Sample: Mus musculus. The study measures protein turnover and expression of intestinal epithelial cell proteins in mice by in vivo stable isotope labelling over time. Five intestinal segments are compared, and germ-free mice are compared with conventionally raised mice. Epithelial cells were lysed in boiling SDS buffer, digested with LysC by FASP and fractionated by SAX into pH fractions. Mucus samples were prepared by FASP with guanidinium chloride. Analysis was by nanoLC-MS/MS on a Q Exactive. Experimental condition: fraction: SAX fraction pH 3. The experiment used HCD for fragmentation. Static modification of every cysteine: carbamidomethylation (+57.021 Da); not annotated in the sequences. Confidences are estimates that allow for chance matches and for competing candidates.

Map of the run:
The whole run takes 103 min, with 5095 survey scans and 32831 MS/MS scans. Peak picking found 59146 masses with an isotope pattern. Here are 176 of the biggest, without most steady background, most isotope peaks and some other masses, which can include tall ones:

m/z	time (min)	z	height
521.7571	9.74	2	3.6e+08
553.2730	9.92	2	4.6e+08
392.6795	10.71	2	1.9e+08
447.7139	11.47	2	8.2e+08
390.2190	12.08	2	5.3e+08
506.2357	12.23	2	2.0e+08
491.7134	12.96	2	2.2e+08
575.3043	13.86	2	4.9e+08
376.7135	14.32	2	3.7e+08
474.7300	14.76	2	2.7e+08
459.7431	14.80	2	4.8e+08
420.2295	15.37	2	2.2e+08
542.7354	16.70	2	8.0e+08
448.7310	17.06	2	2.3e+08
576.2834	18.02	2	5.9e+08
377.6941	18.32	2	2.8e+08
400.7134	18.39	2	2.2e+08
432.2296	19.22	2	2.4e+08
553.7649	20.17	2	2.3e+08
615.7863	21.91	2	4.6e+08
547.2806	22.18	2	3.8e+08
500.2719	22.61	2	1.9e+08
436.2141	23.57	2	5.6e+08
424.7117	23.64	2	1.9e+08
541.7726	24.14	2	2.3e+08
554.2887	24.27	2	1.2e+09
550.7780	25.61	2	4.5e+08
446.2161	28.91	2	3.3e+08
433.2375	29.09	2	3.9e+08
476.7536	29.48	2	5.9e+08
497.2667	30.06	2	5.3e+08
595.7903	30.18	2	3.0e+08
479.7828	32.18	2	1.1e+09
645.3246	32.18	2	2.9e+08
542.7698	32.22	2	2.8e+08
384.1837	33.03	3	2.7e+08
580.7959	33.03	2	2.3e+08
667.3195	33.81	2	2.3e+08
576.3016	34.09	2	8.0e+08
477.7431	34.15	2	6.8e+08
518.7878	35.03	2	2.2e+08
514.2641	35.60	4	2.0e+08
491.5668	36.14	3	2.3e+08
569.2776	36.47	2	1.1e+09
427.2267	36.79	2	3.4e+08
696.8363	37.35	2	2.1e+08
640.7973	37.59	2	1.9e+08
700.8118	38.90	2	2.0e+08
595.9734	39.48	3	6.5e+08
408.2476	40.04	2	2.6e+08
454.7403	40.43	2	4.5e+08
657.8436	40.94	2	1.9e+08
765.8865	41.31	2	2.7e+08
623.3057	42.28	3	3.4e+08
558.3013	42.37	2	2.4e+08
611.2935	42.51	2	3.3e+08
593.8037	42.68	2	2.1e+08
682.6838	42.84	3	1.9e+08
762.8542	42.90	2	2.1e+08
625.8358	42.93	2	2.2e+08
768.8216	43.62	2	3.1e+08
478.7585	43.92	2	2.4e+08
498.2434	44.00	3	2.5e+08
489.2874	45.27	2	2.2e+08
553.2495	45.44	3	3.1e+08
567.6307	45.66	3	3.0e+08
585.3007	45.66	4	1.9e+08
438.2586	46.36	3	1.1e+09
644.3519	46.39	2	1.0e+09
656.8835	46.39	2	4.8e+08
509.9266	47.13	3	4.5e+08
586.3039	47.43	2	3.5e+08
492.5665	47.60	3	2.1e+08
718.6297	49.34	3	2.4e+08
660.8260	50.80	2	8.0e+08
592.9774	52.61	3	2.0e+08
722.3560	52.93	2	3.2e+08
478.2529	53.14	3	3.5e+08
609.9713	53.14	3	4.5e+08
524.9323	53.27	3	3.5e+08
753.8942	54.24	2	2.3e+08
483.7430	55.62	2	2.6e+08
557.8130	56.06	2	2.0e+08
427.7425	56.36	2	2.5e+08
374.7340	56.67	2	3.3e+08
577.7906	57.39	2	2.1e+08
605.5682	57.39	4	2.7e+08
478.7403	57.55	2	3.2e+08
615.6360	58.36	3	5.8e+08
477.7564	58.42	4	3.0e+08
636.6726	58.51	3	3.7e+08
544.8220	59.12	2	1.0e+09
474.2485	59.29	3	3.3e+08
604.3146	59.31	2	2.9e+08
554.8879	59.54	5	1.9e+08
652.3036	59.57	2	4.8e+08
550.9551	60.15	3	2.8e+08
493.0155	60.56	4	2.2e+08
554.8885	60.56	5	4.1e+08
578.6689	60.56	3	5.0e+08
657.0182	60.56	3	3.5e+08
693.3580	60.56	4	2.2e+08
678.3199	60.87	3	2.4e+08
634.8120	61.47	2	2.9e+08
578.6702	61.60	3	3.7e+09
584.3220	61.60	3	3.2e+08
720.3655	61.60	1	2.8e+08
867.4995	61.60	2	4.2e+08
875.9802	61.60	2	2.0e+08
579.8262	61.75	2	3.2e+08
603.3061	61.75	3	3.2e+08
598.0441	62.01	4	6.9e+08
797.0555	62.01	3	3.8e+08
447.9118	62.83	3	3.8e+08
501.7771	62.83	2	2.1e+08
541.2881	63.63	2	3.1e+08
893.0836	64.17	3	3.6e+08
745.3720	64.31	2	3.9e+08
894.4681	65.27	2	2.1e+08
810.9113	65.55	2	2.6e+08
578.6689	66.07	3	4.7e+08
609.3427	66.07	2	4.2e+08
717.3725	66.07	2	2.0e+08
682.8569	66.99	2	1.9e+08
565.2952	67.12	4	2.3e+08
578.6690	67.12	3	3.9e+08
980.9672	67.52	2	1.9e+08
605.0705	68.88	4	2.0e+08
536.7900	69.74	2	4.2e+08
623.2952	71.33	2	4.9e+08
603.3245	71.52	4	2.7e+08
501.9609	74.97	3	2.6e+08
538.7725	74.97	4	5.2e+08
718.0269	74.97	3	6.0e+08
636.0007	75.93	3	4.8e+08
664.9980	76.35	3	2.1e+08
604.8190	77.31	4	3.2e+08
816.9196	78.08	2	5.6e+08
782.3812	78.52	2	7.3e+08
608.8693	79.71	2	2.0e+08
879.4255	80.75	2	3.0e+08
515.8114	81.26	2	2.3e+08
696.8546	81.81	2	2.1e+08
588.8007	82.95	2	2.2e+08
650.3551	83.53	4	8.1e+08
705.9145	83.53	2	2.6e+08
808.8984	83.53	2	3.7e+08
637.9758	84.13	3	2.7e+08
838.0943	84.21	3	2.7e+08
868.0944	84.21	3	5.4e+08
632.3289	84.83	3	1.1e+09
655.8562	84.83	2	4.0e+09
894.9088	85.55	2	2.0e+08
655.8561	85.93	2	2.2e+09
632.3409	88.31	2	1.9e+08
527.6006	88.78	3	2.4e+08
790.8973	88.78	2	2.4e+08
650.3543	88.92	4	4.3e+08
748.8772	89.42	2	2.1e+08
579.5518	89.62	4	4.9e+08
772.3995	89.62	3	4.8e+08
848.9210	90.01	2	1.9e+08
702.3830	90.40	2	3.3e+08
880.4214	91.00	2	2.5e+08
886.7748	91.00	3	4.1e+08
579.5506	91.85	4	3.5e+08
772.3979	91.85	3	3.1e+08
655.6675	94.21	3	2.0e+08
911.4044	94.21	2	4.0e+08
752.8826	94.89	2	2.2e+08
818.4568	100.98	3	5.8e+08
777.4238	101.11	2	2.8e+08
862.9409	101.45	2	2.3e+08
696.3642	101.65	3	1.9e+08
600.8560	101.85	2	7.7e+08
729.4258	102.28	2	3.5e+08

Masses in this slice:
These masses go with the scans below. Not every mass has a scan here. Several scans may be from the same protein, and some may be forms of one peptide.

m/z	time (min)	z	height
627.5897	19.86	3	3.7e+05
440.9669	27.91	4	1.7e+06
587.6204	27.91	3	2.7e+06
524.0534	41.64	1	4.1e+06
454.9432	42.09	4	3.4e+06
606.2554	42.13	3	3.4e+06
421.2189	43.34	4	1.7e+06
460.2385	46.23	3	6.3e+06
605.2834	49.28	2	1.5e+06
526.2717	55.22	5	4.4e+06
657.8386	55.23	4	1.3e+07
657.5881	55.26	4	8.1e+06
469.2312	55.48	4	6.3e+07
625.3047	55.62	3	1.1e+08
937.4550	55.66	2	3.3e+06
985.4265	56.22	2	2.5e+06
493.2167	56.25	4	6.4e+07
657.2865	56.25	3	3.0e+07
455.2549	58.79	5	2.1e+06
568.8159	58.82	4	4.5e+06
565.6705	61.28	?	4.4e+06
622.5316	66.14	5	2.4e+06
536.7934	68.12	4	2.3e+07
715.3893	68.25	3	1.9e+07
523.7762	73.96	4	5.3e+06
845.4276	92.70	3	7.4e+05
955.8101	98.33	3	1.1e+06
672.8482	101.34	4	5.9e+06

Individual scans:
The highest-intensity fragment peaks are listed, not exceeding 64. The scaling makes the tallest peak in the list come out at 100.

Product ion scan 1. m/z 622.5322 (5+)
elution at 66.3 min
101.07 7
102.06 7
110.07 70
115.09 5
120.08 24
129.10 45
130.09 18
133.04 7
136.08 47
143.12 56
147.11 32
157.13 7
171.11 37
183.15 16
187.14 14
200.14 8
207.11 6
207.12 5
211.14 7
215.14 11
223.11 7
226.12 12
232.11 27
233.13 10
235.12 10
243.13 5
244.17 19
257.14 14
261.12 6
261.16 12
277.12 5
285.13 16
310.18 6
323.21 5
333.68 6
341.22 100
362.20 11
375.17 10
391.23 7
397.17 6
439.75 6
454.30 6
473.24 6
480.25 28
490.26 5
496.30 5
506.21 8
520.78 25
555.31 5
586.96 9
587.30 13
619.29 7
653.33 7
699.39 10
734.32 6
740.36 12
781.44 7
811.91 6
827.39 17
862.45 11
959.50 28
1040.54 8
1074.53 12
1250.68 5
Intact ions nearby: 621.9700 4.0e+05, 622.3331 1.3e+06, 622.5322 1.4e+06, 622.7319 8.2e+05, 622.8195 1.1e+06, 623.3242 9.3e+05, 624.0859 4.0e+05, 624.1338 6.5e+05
Assignments: y1 147.11 | y2 261.16 | y3 362.20 | y4 490.26 | y5 653.33 | y6 740.36 | y7 827.39 | b3 397.17 | b5^2+ 333.68 | b8 1040.54 | b8^2+ 520.78 | b10 1250.68 | y1-H2O 129.10 | y1-NH3 130.09 | y4-NH3 473.24 | a1 133.04 | a2 232.11 | immonium Q 101.07 | immonium E 102.06 | immonium H 110.07 | immonium F 120.08 | immonium Y 136.08
Call: CVHLRVFQPLPHENKPLTLSSYQTNK selected as M+2 (strong, 90%)
Source protein: Cystatin-B (Cstb, Q62426)

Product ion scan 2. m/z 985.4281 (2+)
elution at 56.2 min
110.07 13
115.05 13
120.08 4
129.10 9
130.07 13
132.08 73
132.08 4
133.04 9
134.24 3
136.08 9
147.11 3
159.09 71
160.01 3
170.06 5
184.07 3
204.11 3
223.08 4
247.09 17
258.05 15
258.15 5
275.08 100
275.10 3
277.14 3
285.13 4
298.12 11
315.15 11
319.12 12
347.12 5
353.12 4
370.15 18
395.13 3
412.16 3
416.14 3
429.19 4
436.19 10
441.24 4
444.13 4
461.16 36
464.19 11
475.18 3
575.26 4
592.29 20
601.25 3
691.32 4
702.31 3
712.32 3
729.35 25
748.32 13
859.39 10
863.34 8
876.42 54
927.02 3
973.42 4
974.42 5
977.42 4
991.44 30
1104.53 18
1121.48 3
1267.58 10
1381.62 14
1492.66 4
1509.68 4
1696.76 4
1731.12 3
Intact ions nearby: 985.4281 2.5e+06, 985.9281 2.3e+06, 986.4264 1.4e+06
Assignments: y1 147.11 | y3 436.19 | y4 592.29 | y5 729.35 | y6 876.42 | y7 991.44 | y8 1104.53 | y9 1267.58 | y10 1381.62 | y10^2+ 691.32 | y11 1509.68 | b2 275.08 | b3 461.16 | y1-H2O 129.10 | y2-H2O 258.15 | y4-NH3 575.26 | y5-NH3 712.32 | y6-NH3 859.39 | y7-H2O 973.42 | y7-NH3 974.42 | y11-NH3 1492.66 | b2-NH3 258.05 | b3-NH3 444.13 | a2 247.09 | internal FH 285.13 | internal WQ 315.15 | internal CW-CO 319.12 | internal CW 347.12 | internal WQN 429.19 | internal FHR 441.24 | internal CWQ 475.18 | immonium H 110.07 | immonium F 120.08 | immonium C(cam) 133.04 | immonium Y 136.08 | immonium W 159.09
Call: NCWQNYLDFHRCEK (very strong, 99%)
Source protein: Cytochrome c oxidase subunit 6B1 (Cox6b1, P56391)

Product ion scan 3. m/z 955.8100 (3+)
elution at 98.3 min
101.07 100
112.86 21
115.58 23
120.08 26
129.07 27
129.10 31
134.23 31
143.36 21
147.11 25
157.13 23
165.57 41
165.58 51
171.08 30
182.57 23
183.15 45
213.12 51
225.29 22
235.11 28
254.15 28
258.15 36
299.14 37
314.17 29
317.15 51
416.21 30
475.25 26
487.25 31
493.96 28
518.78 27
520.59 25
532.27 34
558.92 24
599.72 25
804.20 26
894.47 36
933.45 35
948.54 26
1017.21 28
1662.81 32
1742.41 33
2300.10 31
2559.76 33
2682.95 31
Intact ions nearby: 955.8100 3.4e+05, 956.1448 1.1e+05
Assignments: y1 147.11 | y4 475.25 | y5 532.27 | y15 1662.81 | b3 317.15 | b4 416.21 | b5 487.25 | y1-H2O 129.10 | y2-NH3 258.15 | b2-H2O 171.08 | b3-H2O 299.14 | internal ALE 314.17 | immonium Q 101.07 | immonium F 120.08
Call: STQVALEALSAMPTVRSFANEEGEAQK selected as M+1 (strong, 90%)
Source protein: Antigen peptide transporter 1 (Tap1, P21958)

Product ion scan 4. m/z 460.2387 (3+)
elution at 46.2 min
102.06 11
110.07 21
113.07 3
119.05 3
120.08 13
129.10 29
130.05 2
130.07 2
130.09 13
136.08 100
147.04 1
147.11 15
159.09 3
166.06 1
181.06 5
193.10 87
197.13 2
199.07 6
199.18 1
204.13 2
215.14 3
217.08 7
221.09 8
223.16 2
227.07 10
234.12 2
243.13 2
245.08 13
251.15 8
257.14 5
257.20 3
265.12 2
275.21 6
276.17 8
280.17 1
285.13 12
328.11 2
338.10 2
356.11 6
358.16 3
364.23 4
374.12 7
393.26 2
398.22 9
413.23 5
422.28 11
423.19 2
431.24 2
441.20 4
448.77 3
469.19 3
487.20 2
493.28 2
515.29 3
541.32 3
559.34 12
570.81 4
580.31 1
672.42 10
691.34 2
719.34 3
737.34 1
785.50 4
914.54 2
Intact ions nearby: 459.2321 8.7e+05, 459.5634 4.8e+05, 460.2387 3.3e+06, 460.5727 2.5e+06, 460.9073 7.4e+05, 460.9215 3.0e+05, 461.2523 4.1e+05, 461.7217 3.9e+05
Assignments: y1 147.11 | y2 275.21 | y3 422.28 | y4 559.34 | y4^2+ 280.17 | y5 672.42 | y6 785.50 | y6^2+ 393.26 | y7 914.54 | y8^2+ 515.29 | b2 221.09 | y1-H2O 129.10 | y1-NH3 130.09 | y2-H2O 257.20 | y4-H2O 541.32 | y7-H2O^2+ 448.77 | y9-H2O^2+ 570.81 | a2 193.10 | internal EI-CO 215.14 | internal ED-CO 217.08 | internal LH-CO 223.16 | internal ED-H2O 227.07 | internal EI 243.13 | internal ED 245.08 | internal LH 251.15 | internal HF-CO 257.14 | internal FK 276.17 | internal HF 285.13 | internal EDE-H2O 356.11 | internal DEI 358.16 | internal ILH 364.23 | internal EDE 374.12 | internal LHF 398.22 | internal HFK 413.23 | internal EDEI 487.20 | internal EILH 493.28 | immonium E 102.06 | immonium H 110.07 | immonium F 120.08 | immonium Y 136.08
Call: GYEDEILHFKK (very strong, 99%)
Source protein: DNA repair protein RAD50 (Rad50, P70388)

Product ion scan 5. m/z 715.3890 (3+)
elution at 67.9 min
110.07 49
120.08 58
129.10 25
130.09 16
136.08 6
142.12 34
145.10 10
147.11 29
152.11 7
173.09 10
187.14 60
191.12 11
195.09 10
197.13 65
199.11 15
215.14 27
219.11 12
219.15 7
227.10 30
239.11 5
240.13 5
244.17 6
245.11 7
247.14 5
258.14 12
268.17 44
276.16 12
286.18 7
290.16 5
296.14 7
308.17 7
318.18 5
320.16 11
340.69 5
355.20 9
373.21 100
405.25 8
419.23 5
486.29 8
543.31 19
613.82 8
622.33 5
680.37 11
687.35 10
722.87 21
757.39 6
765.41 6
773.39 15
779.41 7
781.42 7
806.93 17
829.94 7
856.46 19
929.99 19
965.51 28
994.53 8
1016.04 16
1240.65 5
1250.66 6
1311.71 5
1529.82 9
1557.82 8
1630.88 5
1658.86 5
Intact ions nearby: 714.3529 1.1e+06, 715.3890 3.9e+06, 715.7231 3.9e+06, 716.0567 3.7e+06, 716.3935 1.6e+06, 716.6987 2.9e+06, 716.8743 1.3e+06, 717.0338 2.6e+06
Assignments: y1 147.11 | y2 276.16 | y3 373.21 | y4 486.29 | y5 543.31 | y6 680.37 | y6^2+ 340.69 | y7 781.42 | y10 994.53 | y14^2+ 757.39 | y15^2+ 806.93 | y16^2+ 856.46 | y17^2+ 929.99 | y18^2+ 965.51 | y19^2+ 1016.04 | b2 215.14 | b3 286.18 | b16 1658.86 | b16^2+ 829.94 | y1-H2O 129.10 | y1-NH3 130.09 | y2-H2O 258.14 | y3-H2O 355.20 | b2-H2O 197.13 | b3-H2O 268.17 | a2 187.14 | a16 1630.88 | internal TA-CO 145.10 | internal TA 173.09 | internal AF-CO 191.12 | internal HG 195.09 | internal PE-CO 199.11 | internal AF 219.11 | internal FV-CO 219.15 | internal PE 227.10 | internal TH 239.11 | internal FV 247.14 | internal THG 296.14 | internal HGL 308.17 | internal AFV 318.18 | internal TAF 320.16 | internal TAFV 419.23 | immonium H 110.07 | immonium F 120.08
Call: ITAFVVERSFGGVTHGLPEK (very strong, 99%)
Source protein: Very long-chain specific acyl-CoA dehydrogenase, mitochondrial (Acadvl, P50544)

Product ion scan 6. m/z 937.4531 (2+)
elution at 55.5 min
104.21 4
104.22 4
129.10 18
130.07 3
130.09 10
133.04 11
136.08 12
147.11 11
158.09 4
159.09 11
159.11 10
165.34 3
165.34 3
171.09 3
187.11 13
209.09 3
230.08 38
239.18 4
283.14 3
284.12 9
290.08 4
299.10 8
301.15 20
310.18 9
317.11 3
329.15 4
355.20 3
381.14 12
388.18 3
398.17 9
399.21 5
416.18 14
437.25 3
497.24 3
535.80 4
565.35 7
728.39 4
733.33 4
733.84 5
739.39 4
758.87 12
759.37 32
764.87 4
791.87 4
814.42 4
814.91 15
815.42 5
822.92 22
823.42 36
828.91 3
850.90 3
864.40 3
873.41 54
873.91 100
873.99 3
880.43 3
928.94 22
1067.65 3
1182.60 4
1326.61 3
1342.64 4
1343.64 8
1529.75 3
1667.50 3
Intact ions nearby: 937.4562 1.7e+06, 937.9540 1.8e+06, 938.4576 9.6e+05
Assignments: y1 147.11 | y2 310.18 | y4 565.35 | y7^2+ 535.80 | y12^2+ 822.92 | y13^2+ 880.43 | b3 230.08 | b4 329.15 | b5 416.18 | b12^2+ 733.33 | b14^2+ 864.40 | y1-H2O 129.10 | y1-NH3 130.09 | y8-NH3 1182.60 | y9-NH3 1342.64 | y11-NH3^2+ 764.87 | b5-H2O 398.17 | b6-H2O 497.24 | a4 301.15 | a5 388.18 | precursor-NH3^2+ 928.94 | immonium C(cam) 133.04 | immonium Y 136.08 | immonium W 159.09 | b12^2+ isotope 733.84 | y12^2+ isotope 823.42
Call: GGDVSVCEWYRRVYK (very strong, 99%)
Source protein: Cytochrome c oxidase subunit 6B1 (Cox6b1, P56391)

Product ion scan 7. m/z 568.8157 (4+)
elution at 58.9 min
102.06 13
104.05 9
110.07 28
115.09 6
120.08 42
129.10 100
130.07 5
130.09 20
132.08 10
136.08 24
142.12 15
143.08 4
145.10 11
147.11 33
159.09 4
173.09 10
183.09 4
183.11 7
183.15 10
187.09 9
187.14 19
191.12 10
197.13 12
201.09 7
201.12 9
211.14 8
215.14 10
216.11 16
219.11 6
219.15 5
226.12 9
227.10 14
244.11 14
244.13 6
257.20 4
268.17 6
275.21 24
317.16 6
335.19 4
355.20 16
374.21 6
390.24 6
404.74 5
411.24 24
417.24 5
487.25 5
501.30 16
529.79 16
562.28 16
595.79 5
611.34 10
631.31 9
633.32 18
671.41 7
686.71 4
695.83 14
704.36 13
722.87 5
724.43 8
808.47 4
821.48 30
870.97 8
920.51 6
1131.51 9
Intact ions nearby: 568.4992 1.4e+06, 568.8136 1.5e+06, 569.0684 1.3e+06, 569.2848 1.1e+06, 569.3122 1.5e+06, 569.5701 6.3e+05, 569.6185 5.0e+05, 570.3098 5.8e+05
Compared with scan 5, this peptide measures about 128.09 Da heavier. The peaks in common include scan 5's b2 and y1. Shifted by that mass, divided by the ion's charge: scan 5's y3 to 501.30 (y4 here), y5 to 671.41 (y6 here), y6 to 808.47 (y7 here), y6^2+ to 404.74 (y7^2+ here), y15^2+ to 870.97 (y16^2+ here).
Assignments: y1 147.11 | y2 275.21 | y4 501.30 | y6 671.41 | y7 808.47 | y7^2+ 404.74 | y16^2+ 870.97 | y17^2+ 920.51 | y19^3+ 686.71 | b2 215.14 | y1-H2O 129.10 | y1-NH3 130.09 | y2-H2O 257.20 | b2-H2O 197.13 | b3-H2O 268.17 | a2 187.14 | internal PEK 355.20 | immonium E 102.06 | immonium H 110.07 | immonium F 120.08
Call: ITAFVVERSFGGVTHGLPEKK (strong, 90%)
Source protein: Very long-chain specific acyl-CoA dehydrogenase, mitochondrial (Acadvl, P50544)

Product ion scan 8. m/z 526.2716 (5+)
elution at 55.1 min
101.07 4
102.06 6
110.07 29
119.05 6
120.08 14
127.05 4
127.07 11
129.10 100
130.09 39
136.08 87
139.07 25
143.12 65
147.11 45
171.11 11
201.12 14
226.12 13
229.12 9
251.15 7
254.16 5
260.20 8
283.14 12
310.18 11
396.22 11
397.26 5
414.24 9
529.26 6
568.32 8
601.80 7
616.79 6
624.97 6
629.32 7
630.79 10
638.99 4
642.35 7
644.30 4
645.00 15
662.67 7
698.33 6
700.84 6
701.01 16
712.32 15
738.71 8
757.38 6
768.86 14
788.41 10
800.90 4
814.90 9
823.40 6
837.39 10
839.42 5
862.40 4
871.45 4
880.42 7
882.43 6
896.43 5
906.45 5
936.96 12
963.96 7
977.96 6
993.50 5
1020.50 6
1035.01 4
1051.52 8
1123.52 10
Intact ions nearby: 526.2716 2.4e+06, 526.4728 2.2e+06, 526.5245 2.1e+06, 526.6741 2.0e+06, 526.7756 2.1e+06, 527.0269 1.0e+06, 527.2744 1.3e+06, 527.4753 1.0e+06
Assignments: y1 147.11 | y2 310.18 | y6 862.40 | y14^2+ 880.42 | y15^2+ 936.96 | y15^3+ 624.97 | y16^2+ 993.50 | y16^3+ 662.67 | y17^3+ 701.01 | y18^3+ 738.71 | b2 171.11 | b4 414.24 | b6 642.35 | y1-H2O 129.10 | y1-NH3 130.09 | y8-H2O^2+ 529.26 | b4-H2O 396.22 | a2 143.12 | internal LD-CO 201.12 | internal LD 229.12 | internal PR 254.16 | immonium E 102.06 | immonium Y 136.08
Call: IGDKLDIICPRAEAGRPYEYYK (strong, 90%)
Source protein: Ephrin-B1 (Efnb1, P52795)

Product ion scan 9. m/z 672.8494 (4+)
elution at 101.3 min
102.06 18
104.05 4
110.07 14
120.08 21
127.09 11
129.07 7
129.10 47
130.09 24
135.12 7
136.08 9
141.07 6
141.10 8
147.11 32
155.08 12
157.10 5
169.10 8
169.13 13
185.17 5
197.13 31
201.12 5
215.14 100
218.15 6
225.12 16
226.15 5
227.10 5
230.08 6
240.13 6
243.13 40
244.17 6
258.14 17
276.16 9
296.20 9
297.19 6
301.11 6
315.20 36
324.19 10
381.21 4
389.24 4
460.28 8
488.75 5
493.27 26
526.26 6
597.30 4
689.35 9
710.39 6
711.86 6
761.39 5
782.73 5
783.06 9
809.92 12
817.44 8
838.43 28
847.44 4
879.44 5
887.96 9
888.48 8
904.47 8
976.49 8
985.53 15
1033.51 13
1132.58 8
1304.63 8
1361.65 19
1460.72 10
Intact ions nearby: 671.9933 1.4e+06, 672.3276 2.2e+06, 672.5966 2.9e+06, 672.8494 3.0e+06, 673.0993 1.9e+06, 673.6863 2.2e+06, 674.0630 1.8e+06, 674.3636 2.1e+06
Assignments: y1 147.11 | y2 276.16 | y3 389.24 | y4 460.28 | y6 689.35 | y7 817.44 | y8 888.48 | y9 985.53 | y9^2+ 493.27 | y21^3+ 782.73 | b2 243.13 | y1-H2O 129.10 | y1-NH3 130.09 | y2-H2O 258.14 | b2-H2O 225.12 | b3-H2O 324.19 | b4-H2O 381.21 | a1 102.06 | a2 215.14 | internal GP-CO 127.09 | internal PA-CO 141.10 | internal GP 155.08 | internal VG 157.10 | internal PA 169.10 | internal PV-CO 169.13 | internal PV 197.13 | internal ND 230.08 | internal PAK 297.19 | internal NDA 301.11 | internal PAKND 526.26 | internal PAKNDA 597.30 | immonium F 120.08 | y21^3+ isotope 783.06
Call: ELVGPVARFFEEVNDPAKNDALEK selected as M+1 (strong, 90%)
Source protein: Very long-chain specific acyl-CoA dehydrogenase, mitochondrial (Acadvl, P50544)

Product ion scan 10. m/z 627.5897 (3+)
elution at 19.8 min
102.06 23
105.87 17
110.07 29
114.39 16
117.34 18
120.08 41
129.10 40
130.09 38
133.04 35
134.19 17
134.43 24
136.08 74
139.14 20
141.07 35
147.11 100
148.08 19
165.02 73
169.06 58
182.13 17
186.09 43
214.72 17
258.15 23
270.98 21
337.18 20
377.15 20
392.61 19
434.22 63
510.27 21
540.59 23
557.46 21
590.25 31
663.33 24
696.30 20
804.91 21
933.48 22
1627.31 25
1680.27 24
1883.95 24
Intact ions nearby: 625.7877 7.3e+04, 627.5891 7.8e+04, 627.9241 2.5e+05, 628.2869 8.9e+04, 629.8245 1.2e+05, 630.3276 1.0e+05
Assignments: y1 147.11 | y4 434.22 | y10^2+ 590.25 | y12^2+ 696.30 | b2 186.09 | y1-H2O 129.10 | y1-NH3 130.09 | y2-H2O 258.15 | b2-NH3 169.06 | immonium E 102.06 | immonium H 110.07 | immonium C(cam) 133.04 | immonium Y 136.08
Call: ANCGSPDHGYCDLTGEK (strong, 90%)
Source protein: Attractin-like protein 1 (Atrnl1, Q6A051)

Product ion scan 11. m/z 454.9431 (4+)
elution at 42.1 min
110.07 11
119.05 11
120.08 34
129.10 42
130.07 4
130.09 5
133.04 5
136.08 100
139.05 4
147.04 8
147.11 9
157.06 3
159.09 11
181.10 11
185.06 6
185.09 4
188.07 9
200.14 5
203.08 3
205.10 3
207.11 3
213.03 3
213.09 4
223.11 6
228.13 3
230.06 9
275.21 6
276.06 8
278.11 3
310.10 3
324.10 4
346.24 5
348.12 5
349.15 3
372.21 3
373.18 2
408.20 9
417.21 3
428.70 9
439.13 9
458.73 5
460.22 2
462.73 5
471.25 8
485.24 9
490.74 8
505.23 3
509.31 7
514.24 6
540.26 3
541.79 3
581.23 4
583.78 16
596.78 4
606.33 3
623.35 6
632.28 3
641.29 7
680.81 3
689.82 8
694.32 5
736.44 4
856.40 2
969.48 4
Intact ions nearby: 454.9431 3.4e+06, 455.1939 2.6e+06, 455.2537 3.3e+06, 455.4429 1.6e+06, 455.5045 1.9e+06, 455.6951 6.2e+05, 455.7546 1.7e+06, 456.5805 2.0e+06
Assignments: y1 205.10 | y6^2+ 458.73 | y7^2+ 540.26 | y8^2+ 583.78 | y9^2+ 641.29 | y10^2+ 689.82 | y10^3+ 460.22 | b2 324.10 | b3 439.13 | y9-H2O^2+ 632.28 | y10-H2O^2+ 680.81 | internal DP-CO 185.09 | internal DP 213.09 | internal CD 276.06 | immonium H 110.07 | immonium F 120.08 | immonium C(cam) 133.04 | immonium Y 136.08 | immonium W 159.09
Call: YCDPDSYHRRDFW (very strong, 99%)
Source protein: Splicing factor U2AF 65 kDa subunit (U2af2, P26369)
Further peaks fit a co-eluting peptide: FKAEHDQLLLNYAKK, charge 4, m/z 455.25; its peaks: y1 147.11 | y2 275.21 | y3 346.24 | y4 509.31 | y5 623.35 | y6 736.44 | b7 856.40 | b8 969.48

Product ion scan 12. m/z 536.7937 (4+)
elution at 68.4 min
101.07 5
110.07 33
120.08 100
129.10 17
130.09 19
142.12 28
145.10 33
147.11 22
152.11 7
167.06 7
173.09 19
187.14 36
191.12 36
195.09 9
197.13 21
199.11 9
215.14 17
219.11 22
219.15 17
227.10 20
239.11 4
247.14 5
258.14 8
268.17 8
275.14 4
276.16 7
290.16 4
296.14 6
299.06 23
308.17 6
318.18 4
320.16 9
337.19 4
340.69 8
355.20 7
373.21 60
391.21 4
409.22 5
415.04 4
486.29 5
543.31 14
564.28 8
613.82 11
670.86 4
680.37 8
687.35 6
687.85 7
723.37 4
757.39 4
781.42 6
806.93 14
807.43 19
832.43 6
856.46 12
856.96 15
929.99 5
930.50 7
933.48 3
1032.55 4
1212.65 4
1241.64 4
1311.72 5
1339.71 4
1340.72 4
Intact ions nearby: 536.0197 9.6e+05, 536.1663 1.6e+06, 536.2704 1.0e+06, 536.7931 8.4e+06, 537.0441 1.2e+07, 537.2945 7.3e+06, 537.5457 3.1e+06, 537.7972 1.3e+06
Same neutral mass as scan 5, at another charge. Shared peaks include that scan's y5, y6, y6^2+, y7, y14^2+, y15^2+, y16^2+ and y17^2+.
Assignments: y1 147.11 | y2 276.16 | y3 373.21 | y4 486.29 | y5 543.31 | y6 680.37 | y6^2+ 340.69 | y7 781.42 | y7^2+ 391.21 | y14^2+ 757.39 | y15^2+ 806.93 | y16^2+ 856.46 | y17^2+ 929.99 | b2 215.14 | y1-H2O 129.10 | y1-NH3 130.09 | y2-H2O 258.14 | y3-H2O 355.20 | b2-H2O 197.13 | b3-H2O 268.17 | a2 187.14 | internal TA-CO 145.10 | internal TA 173.09 | internal AF-CO 191.12 | internal HG 195.09 | internal PE-CO 199.11 | internal AF 219.11 | internal FV-CO 219.15 | internal PE 227.10 | internal TH 239.11 | internal FV 247.14 | internal THG 296.14 | internal HGL 308.17 | internal AFV 318.18 | internal TAF 320.16 | internal THGL 409.22 | immonium H 110.07 | immonium F 120.08 | y15^2+ isotope 807.43 | y16^2+ isotope 856.96 | y17^2+ isotope 930.50
Call: ITAFVVERSFGGVTHGLPEK (very strong, 99%)
Source protein: Very long-chain specific acyl-CoA dehydrogenase, mitochondrial (Acadvl, P50544)

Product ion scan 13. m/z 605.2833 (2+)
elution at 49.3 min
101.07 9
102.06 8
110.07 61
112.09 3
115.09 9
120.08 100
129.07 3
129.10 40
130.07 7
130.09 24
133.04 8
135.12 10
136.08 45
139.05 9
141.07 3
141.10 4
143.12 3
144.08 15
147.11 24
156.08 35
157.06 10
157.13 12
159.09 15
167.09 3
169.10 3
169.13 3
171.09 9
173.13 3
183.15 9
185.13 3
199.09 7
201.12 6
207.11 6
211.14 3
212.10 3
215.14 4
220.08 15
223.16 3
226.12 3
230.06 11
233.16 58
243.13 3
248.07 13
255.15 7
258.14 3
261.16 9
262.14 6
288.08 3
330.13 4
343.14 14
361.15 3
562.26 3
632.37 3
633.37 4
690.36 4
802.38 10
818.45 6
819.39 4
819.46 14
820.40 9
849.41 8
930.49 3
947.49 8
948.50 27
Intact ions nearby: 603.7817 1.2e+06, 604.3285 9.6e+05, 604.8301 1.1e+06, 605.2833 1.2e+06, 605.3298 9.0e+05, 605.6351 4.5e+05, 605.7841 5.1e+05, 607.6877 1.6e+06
Assignments: y1 156.08 | y2 255.15 | y5 562.26 | y8 849.41 | b2 248.07 | b3 361.15 | b2-H2O 230.06 | b3-H2O 343.14 | a1 133.04 | a2 220.08 | internal SLG 258.14 | immonium H 110.07 | immonium Y 136.08
Call: CSISSLGSYVH (weak, 50%)
Source protein: DNA repair protein RAD50 (Rad50, P70388), if the peptide is right

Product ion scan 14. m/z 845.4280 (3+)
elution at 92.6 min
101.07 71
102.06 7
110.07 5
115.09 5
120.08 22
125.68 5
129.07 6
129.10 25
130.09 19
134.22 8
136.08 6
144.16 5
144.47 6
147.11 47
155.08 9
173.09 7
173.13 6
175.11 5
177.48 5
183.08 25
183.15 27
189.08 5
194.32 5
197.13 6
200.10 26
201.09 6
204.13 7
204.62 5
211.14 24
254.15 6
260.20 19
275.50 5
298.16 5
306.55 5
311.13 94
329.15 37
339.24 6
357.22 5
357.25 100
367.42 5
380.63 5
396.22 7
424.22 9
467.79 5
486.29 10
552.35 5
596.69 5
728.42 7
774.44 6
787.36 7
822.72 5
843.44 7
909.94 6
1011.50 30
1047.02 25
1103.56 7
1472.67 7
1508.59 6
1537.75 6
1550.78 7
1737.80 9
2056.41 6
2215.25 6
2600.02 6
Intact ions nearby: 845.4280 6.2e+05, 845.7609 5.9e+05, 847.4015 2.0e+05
Assignments: y1 147.11 | y2 260.20 | y3 357.25 | y4 486.29 | y6 728.42 | y7 843.44 | y17^2+ 1011.50 | y18^2+ 1047.02 | y19^2+ 1103.56 | b2 201.09 | b3 329.15 | y1-H2O 129.10 | y1-NH3 130.09 | y3-H2O 339.24 | b2-H2O 183.08 | b3-H2O 311.13 | b4-H2O 424.22 | a1 102.06 | a2 173.09 | internal PL-CO 183.15 | internal AQ 200.10 | internal PL 211.14 | immonium Q 101.07 | immonium Y 136.08
Call: EAQLASSQEIVRSYEDELEPLK (strong, 90%)
Source protein: DNA repair protein RAD50 (Rad50, P70388)

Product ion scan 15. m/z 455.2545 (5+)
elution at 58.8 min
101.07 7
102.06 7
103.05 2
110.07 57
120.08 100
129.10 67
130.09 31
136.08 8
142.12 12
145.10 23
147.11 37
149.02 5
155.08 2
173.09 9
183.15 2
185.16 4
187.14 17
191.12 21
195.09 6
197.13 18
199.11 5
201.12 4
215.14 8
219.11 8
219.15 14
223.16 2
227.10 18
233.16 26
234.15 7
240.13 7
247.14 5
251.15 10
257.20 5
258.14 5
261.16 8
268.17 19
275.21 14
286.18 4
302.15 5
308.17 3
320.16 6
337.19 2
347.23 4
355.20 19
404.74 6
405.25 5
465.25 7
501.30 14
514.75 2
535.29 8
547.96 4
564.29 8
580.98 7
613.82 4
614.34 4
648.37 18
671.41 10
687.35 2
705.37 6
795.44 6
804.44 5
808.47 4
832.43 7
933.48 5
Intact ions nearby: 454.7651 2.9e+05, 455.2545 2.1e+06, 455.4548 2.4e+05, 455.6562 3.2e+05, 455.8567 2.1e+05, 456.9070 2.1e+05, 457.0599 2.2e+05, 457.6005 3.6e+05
Same neutral mass as scan 7, at another charge and at about the same time. The peaks in common include scan 7's b2, y1, y2, y4, y6, y7 and y7^2+.
Assignments: y1 147.11 | y2 275.21 | y4 501.30 | y6 671.41 | y7 808.47 | y7^2+ 404.74 | y15^3+ 547.96 | y16^3+ 580.98 | b2 215.14 | b3 286.18 | y1-H2O 129.10 | y1-NH3 130.09 | y2-H2O 257.20 | b2-H2O 197.13 | b3-H2O 268.17 | a2 187.14 | internal TA-CO 145.10 | internal TA-H2O 155.08 | internal TA 173.09 | internal AF-CO 191.12 | internal HG 195.09 | internal PE-CO 199.11 | internal VT 201.12 | internal AF 219.11 | internal FV-CO 219.15 | internal PE 227.10 | internal EK-H2O 240.13 | internal FV 247.14 | internal EK 258.14 | internal TAF-H2O 302.15 | internal HGL 308.17 | internal TAF 320.16 | internal PEK-H2O 337.19 | internal PEK 355.20 | immonium E 102.06 | immonium H 110.07 | immonium F 120.08
Call: ITAFVVERSFGGVTHGLPEKK (strong, 90%)
Source protein: Very long-chain specific acyl-CoA dehydrogenase, mitochondrial (Acadvl, P50544)
Further peaks fit a co-eluting peptide: LFIGMISK, charge 2, m/z 454.77; its peaks: y2 234.15 | b2 261.16 | y3 347.23 | y5 535.29 | y6 648.37 | y7 795.44

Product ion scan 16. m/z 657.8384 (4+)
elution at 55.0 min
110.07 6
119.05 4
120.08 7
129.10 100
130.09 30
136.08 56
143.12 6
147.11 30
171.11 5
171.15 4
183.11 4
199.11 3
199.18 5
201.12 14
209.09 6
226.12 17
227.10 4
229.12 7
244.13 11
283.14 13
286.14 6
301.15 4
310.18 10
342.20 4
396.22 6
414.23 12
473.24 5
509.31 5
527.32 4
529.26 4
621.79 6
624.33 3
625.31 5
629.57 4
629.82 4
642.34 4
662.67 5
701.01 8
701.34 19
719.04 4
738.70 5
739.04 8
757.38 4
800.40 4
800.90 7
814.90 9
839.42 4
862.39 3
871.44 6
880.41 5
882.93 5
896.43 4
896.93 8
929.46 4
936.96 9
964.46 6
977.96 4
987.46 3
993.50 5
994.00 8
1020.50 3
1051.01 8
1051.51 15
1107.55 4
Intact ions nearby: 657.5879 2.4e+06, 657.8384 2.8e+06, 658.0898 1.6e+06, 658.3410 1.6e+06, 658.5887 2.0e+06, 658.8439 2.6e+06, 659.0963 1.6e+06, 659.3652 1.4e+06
Assignments: y1 147.11 | y2 310.18 | y3 473.24 | y6 862.39 | y13^2+ 800.40 | y14^2+ 880.41 | y15^2+ 936.96 | y16^2+ 993.50 | y16^3+ 662.67 | y17^2+ 1051.01 | y17^3+ 701.01 | y18^2+ 1107.55 | y18^3+ 738.70 | b2 171.11 | b3 286.14 | b4 414.23 | b5 527.32 | b6 642.34 | b19^3+ 719.04 | y1-H2O 129.10 | y1-NH3 130.09 | y8-H2O^2+ 529.26 | b4-H2O 396.22 | b4-NH3^2+ 199.11 | b5-H2O 509.31 | a2 143.12 | internal LD-CO 201.12 | internal LD 229.12 | internal DK 244.13 | internal GDK 301.15 | internal LDI 342.20 | immonium Y 136.08 | y17^3+ isotope 701.34 | y18^3+ isotope 739.04 | y13^2+ isotope 800.90 | y16^2+ isotope 994.00 | y17^2+ isotope 1051.51
Call: IGDKLDIICPRAEAGRPYEYYK selected as M+1 (very strong, 99%)
Source protein: Ephrin-B1 (Efnb1, P52795)

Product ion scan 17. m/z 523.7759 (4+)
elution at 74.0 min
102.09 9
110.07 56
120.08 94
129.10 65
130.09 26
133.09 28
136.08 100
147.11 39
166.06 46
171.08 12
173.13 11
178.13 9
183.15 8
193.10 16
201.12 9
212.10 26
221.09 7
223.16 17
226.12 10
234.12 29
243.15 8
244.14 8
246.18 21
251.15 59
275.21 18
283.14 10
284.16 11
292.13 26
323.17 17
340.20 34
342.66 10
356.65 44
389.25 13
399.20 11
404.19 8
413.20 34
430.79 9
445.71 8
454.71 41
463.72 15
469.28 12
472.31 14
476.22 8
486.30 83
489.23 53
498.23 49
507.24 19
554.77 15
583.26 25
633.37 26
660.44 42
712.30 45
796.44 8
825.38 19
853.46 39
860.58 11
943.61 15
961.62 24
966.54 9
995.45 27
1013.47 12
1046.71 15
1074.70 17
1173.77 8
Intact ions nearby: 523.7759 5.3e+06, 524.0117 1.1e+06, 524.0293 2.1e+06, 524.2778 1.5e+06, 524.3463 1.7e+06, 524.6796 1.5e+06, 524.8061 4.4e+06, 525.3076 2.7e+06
Assignments: y1 147.11 | y2 275.21 | y3 389.25 | y4 486.30 | y5 633.37 | y6 796.44 | y7 853.46 | y8 966.54 | b2 244.14 | b5 583.26 | b5^2+ 292.13 | b6 712.30 | b6^2+ 356.65 | b7 825.38 | b7^2+ 413.20 | b8^2+ 463.72 | b9 1013.47 | b9^2+ 507.24 | y1-H2O 129.10 | y1-NH3 130.09 | y4-NH3 469.28 | b7-H2O^2+ 404.19 | b8-H2O^2+ 454.71 | b9-H2O 995.45 | b9-H2O^2+ 498.23 | b10-H2O^2+ 554.77 | internal SL-CO 173.13 | internal GY-CO 193.10 | internal SL 201.12 | internal PN 212.10 | internal GY 221.09 | internal NK 243.15 | internal PNK 340.20 | immonium H 110.07 | immonium F 120.08 | immonium Y 136.08
Call: SRHSDELTSLLGYFPNKK (very strong, 99%)
Source protein: DNA repair protein RAD50 (Rad50, P70388)

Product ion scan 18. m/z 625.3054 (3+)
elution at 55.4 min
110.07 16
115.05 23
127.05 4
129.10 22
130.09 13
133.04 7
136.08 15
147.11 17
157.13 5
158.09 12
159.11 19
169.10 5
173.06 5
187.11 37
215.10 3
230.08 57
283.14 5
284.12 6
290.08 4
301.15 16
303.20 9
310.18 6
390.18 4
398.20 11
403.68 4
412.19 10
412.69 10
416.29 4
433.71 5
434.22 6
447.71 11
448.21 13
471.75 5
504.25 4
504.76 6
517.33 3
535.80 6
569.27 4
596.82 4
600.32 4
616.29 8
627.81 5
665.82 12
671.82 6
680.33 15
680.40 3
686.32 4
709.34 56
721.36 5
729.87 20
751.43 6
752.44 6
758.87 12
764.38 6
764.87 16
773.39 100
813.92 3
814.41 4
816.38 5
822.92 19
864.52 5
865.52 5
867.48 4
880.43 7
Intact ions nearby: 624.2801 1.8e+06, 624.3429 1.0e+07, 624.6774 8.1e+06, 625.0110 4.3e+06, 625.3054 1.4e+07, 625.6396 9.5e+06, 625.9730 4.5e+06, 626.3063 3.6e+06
Same neutral mass as scan 6, at another charge and at about the same time. Shared peaks include scan 6's b3, y1, y2, y7^2+, y12^2+ and y13^2+.
Assignments: y1 147.11 | y2 310.18 | y7^2+ 535.80 | y8^2+ 600.32 | y9^2+ 680.33 | y10^2+ 729.87 | y11^2+ 773.39 | y12^2+ 822.92 | y13^2+ 880.43 | b2 115.05 | b3 230.08 | y1-H2O 129.10 | y1-NH3 130.09 | y6-NH3 867.48 | y9-NH3^2+ 671.82 | y10-NH3^2+ 721.36 | y11-H2O^2+ 764.38 | y11-NH3^2+ 764.87 | y12-H2O^2+ 813.92 | y12-NH3^2+ 814.41 | internal VS-CO 159.11 | internal VS-H2O 169.10 | internal GD 173.06 | internal VS 187.11 | internal DV 215.10 | internal CE 290.08 | immonium C(cam) 133.04 | immonium Y 136.08
Call: GGDVSVCEWYRRVYK (very strong, 99%)
Source protein: Cytochrome c oxidase subunit 6B1 (Cox6b1, P56391)
Further peaks fit a co-eluting peptide: NGQTREHALLAYTLGVK, charge 3, m/z 624.34; its peaks: y3 303.20 | y4 416.29 | y5 517.33 | y6 680.40 | b6 686.32 | y7 751.43 | y8 864.52

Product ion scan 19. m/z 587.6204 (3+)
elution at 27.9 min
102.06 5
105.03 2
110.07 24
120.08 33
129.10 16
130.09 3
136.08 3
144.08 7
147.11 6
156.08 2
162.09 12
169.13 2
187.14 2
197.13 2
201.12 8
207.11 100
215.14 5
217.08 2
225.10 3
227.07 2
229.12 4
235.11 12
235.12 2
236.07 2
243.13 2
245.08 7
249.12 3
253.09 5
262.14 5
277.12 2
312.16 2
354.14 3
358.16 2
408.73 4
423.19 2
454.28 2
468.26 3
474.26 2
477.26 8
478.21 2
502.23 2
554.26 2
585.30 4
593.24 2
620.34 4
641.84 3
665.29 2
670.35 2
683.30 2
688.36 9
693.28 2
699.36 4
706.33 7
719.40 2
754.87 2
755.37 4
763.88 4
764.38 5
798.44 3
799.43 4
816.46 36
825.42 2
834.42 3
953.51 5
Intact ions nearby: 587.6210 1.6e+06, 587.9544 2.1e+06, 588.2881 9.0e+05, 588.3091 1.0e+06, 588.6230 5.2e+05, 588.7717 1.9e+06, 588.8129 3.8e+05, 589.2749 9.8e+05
Assignments: y1 147.11 | y5 620.34 | y6 719.40 | y7 816.46 | y7^2+ 408.73 | y8 953.51 | y8^2+ 477.26 | y10^2+ 585.30 | y11^2+ 641.84 | y12^2+ 699.36 | y13^2+ 763.88 | b2 235.11 | y1-H2O 129.10 | y1-NH3 130.09 | y7-H2O 798.44 | y7-NH3 799.43 | y8-H2O^2+ 468.26 | y13-H2O^2+ 754.87 | a2 207.11 | internal PV-CO 169.13 | internal LT-CO 187.14 | internal PV 197.13 | internal VT 201.12 | internal LT 215.14 | internal TD 217.08 | internal DH-CO 225.10 | internal ED-H2O 227.07 | internal HP 235.12 | internal ED 245.08 | internal FE-CO 249.12 | internal DH 253.09 | internal FE 277.12 | internal TDH 354.14 | internal EDL 358.16 | internal PVTR 454.28 | internal PVTRSE 670.35 | immonium E 102.06 | immonium H 110.07 | immonium F 120.08 | y13^2+ isotope 764.38
Call: SFEDLTDHPVTRSEK (very strong, 99%)
Source protein: Disintegrin and metalloproteinase domain-containing protein 17 (Adam17, Q9Z0F8)
Further peaks fit a co-eluting peptide: LDIKLDSEDK, charge 2, m/z 588.31; its peaks: b2 229.12 | y2 262.14 | y4 478.21 | y5 593.24 | y6 706.33 | y7 834.42

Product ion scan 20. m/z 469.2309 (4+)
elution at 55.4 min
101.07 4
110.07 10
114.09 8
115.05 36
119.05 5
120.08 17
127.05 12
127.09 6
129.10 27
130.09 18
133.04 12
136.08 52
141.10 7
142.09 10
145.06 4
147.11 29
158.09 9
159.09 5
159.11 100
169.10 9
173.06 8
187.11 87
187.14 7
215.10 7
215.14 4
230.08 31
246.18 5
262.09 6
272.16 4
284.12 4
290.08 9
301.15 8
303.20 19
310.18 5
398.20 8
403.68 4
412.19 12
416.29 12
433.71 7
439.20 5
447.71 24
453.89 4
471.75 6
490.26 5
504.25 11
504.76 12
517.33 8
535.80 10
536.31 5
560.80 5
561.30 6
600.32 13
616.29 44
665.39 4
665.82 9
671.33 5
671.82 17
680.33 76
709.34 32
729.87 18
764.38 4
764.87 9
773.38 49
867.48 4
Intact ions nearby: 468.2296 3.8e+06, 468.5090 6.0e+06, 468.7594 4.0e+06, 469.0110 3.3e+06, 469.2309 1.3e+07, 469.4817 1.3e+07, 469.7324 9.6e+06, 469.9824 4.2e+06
The same neutral mass as scan 18, in a different charge state and at about the same time. Recurring here: scan 18's b3, y1, y2, y7^2+, y8^2+, y9^2+, y10^2+ and y11^2+.
Assignments: y1 147.11 | y2 310.18 | y7^2+ 535.80 | y8^2+ 600.32 | y9^2+ 680.33 | y9^3+ 453.89 | y10^2+ 729.87 | y11^2+ 773.38 | b2 115.05 | b3 230.08 | y1-H2O 129.10 | y1-NH3 130.09 | y6-NH3 867.48 | y9-H2O^2+ 671.33 | y9-NH3^2+ 671.82 | y11-H2O^2+ 764.38 | y11-NH3^2+ 764.87 | immonium C(cam) 133.04 | immonium Y 136.08 | immonium W 159.09
Call: GGDVSVCEWYRRVYK (very strong, 99%)
Source protein: Cytochrome c oxidase subunit 6B1 (Cox6b1, P56391)

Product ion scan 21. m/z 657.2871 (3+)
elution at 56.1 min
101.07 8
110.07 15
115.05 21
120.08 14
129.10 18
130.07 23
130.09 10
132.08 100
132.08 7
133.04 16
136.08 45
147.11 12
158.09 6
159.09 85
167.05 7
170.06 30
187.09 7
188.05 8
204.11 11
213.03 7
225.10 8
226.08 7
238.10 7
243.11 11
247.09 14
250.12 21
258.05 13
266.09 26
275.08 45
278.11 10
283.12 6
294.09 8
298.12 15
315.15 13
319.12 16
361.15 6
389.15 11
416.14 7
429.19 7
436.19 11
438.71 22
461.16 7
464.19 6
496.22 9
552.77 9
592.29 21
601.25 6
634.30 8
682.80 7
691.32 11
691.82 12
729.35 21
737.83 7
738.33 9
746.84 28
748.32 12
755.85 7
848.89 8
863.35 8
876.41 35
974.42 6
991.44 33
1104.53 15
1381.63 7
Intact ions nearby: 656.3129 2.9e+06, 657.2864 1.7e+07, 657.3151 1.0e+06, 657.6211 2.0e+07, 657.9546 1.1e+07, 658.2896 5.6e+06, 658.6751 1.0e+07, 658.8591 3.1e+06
Same neutral mass as scan 2, at another charge and at about the same time. Shared peaks include scan 2's y3, y4, y5, y6, y7, y8, y10 and y10^2+.
Assignments: y1 147.11 | y3 436.19 | y4 592.29 | y5 729.35 | y6 876.41 | y6^2+ 438.71 | y7 991.44 | y7^2+ 496.22 | y8 1104.53 | y8^2+ 552.77 | y9^2+ 634.30 | y10 1381.63 | y10^2+ 691.32 | b2 275.08 | b3 461.16 | y1-H2O 129.10 | y1-NH3 130.09 | y7-NH3 974.42 | y11-NH3^2+ 746.84 | b2-NH3 258.05 | a2 247.09 | internal QN 243.11 | internal NY-CO 250.12 | internal NY 278.11 | internal WQ 315.15 | internal WQN 429.19 | immonium Q 101.07 | immonium H 110.07 | immonium F 120.08 | immonium C(cam) 133.04 | immonium Y 136.08 | immonium W 159.09 | y10^2+ isotope 691.82
Call: NCWQNYLDFHRCEK (very strong, 99%)
Source protein: Cytochrome c oxidase subunit 6B1 (Cox6b1, P56391)

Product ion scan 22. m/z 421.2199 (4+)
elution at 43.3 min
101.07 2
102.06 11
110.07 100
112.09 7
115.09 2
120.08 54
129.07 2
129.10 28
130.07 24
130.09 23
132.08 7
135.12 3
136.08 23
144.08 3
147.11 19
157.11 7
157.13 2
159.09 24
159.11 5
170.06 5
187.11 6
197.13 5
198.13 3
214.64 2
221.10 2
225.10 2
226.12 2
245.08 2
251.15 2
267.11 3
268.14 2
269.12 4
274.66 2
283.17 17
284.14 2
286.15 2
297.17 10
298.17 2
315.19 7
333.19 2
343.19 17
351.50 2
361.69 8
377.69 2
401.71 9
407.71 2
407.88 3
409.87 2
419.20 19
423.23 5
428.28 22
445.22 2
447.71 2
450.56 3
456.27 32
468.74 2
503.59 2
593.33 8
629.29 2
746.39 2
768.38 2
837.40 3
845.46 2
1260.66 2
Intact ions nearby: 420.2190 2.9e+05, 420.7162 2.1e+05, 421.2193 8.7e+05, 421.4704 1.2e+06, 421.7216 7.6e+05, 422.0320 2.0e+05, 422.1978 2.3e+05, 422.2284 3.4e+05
Assignments: y1 147.11 | y2 333.19 | y5 746.39 | y6 845.46 | y6^2+ 423.23 | b2 343.19 | b3 456.27 | b4 593.33 | b4^2+ 297.17 | b5^2+ 361.69 | b6 837.40 | b6^2+ 419.20 | b7^2+ 468.74 | b9^3+ 407.88 | b10^3+ 450.56 | b11^2+ 768.38 | y1-H2O 129.10 | y1-NH3 130.09 | a2 315.19 | a3 428.28 | internal ED 245.08 | internal IH 251.15 | internal HE 267.11 | internal ER-H2O 268.14 | internal ER 286.15 | immonium Q 101.07 | immonium E 102.06 | immonium H 110.07 | immonium R-NH3 112.09 | immonium W 159.09
Call: RWIHEDVERQWK (very strong, 99%)
Source protein: Calumenin (Calu, O35887)

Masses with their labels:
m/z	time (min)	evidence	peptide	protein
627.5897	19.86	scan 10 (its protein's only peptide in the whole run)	ANCGSPDHGYCDLTGEK	Atrnl1 (rests on one peptide)
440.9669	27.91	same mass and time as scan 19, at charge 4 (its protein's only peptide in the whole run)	SFEDLTDHPVTRSEK	Adam17 (rests on one peptide)
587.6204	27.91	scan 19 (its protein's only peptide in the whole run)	SFEDLTDHPVTRSEK	Adam17 (rests on one peptide)
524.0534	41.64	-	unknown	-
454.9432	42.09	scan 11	YCDPDSYHRRDFW	U2af2
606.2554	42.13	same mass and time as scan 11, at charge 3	YCDPDSYHRRDFW	U2af2
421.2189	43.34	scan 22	RWIHEDVERQWK	Calu
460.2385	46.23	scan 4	GYEDEILHFKK	Rad50
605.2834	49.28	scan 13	CSISSLGSYVH (uncertain)	Rad50, if the peptide is right
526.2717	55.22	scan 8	IGDKLDIICPRAEAGRPYEYYK	Efnb1
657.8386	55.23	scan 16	IGDKLDIICPRAEAGRPYEYYK selected as M+1	Efnb1
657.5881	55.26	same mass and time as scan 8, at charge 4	IGDKLDIICPRAEAGRPYEYYK	Efnb1
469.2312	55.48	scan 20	GGDVSVCEWYRRVYK	Cox6b1
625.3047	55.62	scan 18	GGDVSVCEWYRRVYK	Cox6b1
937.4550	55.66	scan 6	GGDVSVCEWYRRVYK	Cox6b1
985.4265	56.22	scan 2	NCWQNYLDFHRCEK	Cox6b1
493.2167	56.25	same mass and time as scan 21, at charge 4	NCWQNYLDFHRCEK	Cox6b1
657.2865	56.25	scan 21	NCWQNYLDFHRCEK	Cox6b1
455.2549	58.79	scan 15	ITAFVVERSFGGVTHGLPEKK	Acadvl
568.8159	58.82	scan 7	ITAFVVERSFGGVTHGLPEKK	Acadvl
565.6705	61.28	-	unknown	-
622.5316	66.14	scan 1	CVHLRVFQPLPHENKPLTLSSYQTNK selected as M+2	Cstb
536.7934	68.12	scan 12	ITAFVVERSFGGVTHGLPEK	Acadvl
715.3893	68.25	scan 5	ITAFVVERSFGGVTHGLPEK	Acadvl
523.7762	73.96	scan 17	SRHSDELTSLLGYFPNKK	Rad50
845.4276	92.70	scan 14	EAQLASSQEIVRSYEDELEPLK	Rad50
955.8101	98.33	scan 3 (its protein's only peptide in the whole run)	STQVALEALSAMPTVRSFANEEGEAQK selected as M+1	Tap1 (rests on one peptide)
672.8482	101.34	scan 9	ELVGPVARFFEEVNDPAKNDALEK selected as M+1	Acadvl

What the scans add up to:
- Scans 2, 6, 18, 20 and 21: 2 peptides of Cytochrome c oxidase subunit 6B1 (Cox6b1, P56391). These scans cover residues 29-42 and 48-62 of its 86 residues.
- Scans 4, 14 and 17: 3 peptides of DNA repair protein RAD50 (Rad50, P70388). These scans cover residues 231-252, 557-574 and 1080-1090 of its 1312 residues. Scan 13 may belong here too.
- Scans 5, 7, 9, 12 and 15: 3 peptides of Very long-chain specific acyl-CoA dehydrogenase, mitochondrial (Acadvl, P50544). These scans cover residues 105-128 and 280-300 of its 656 residues.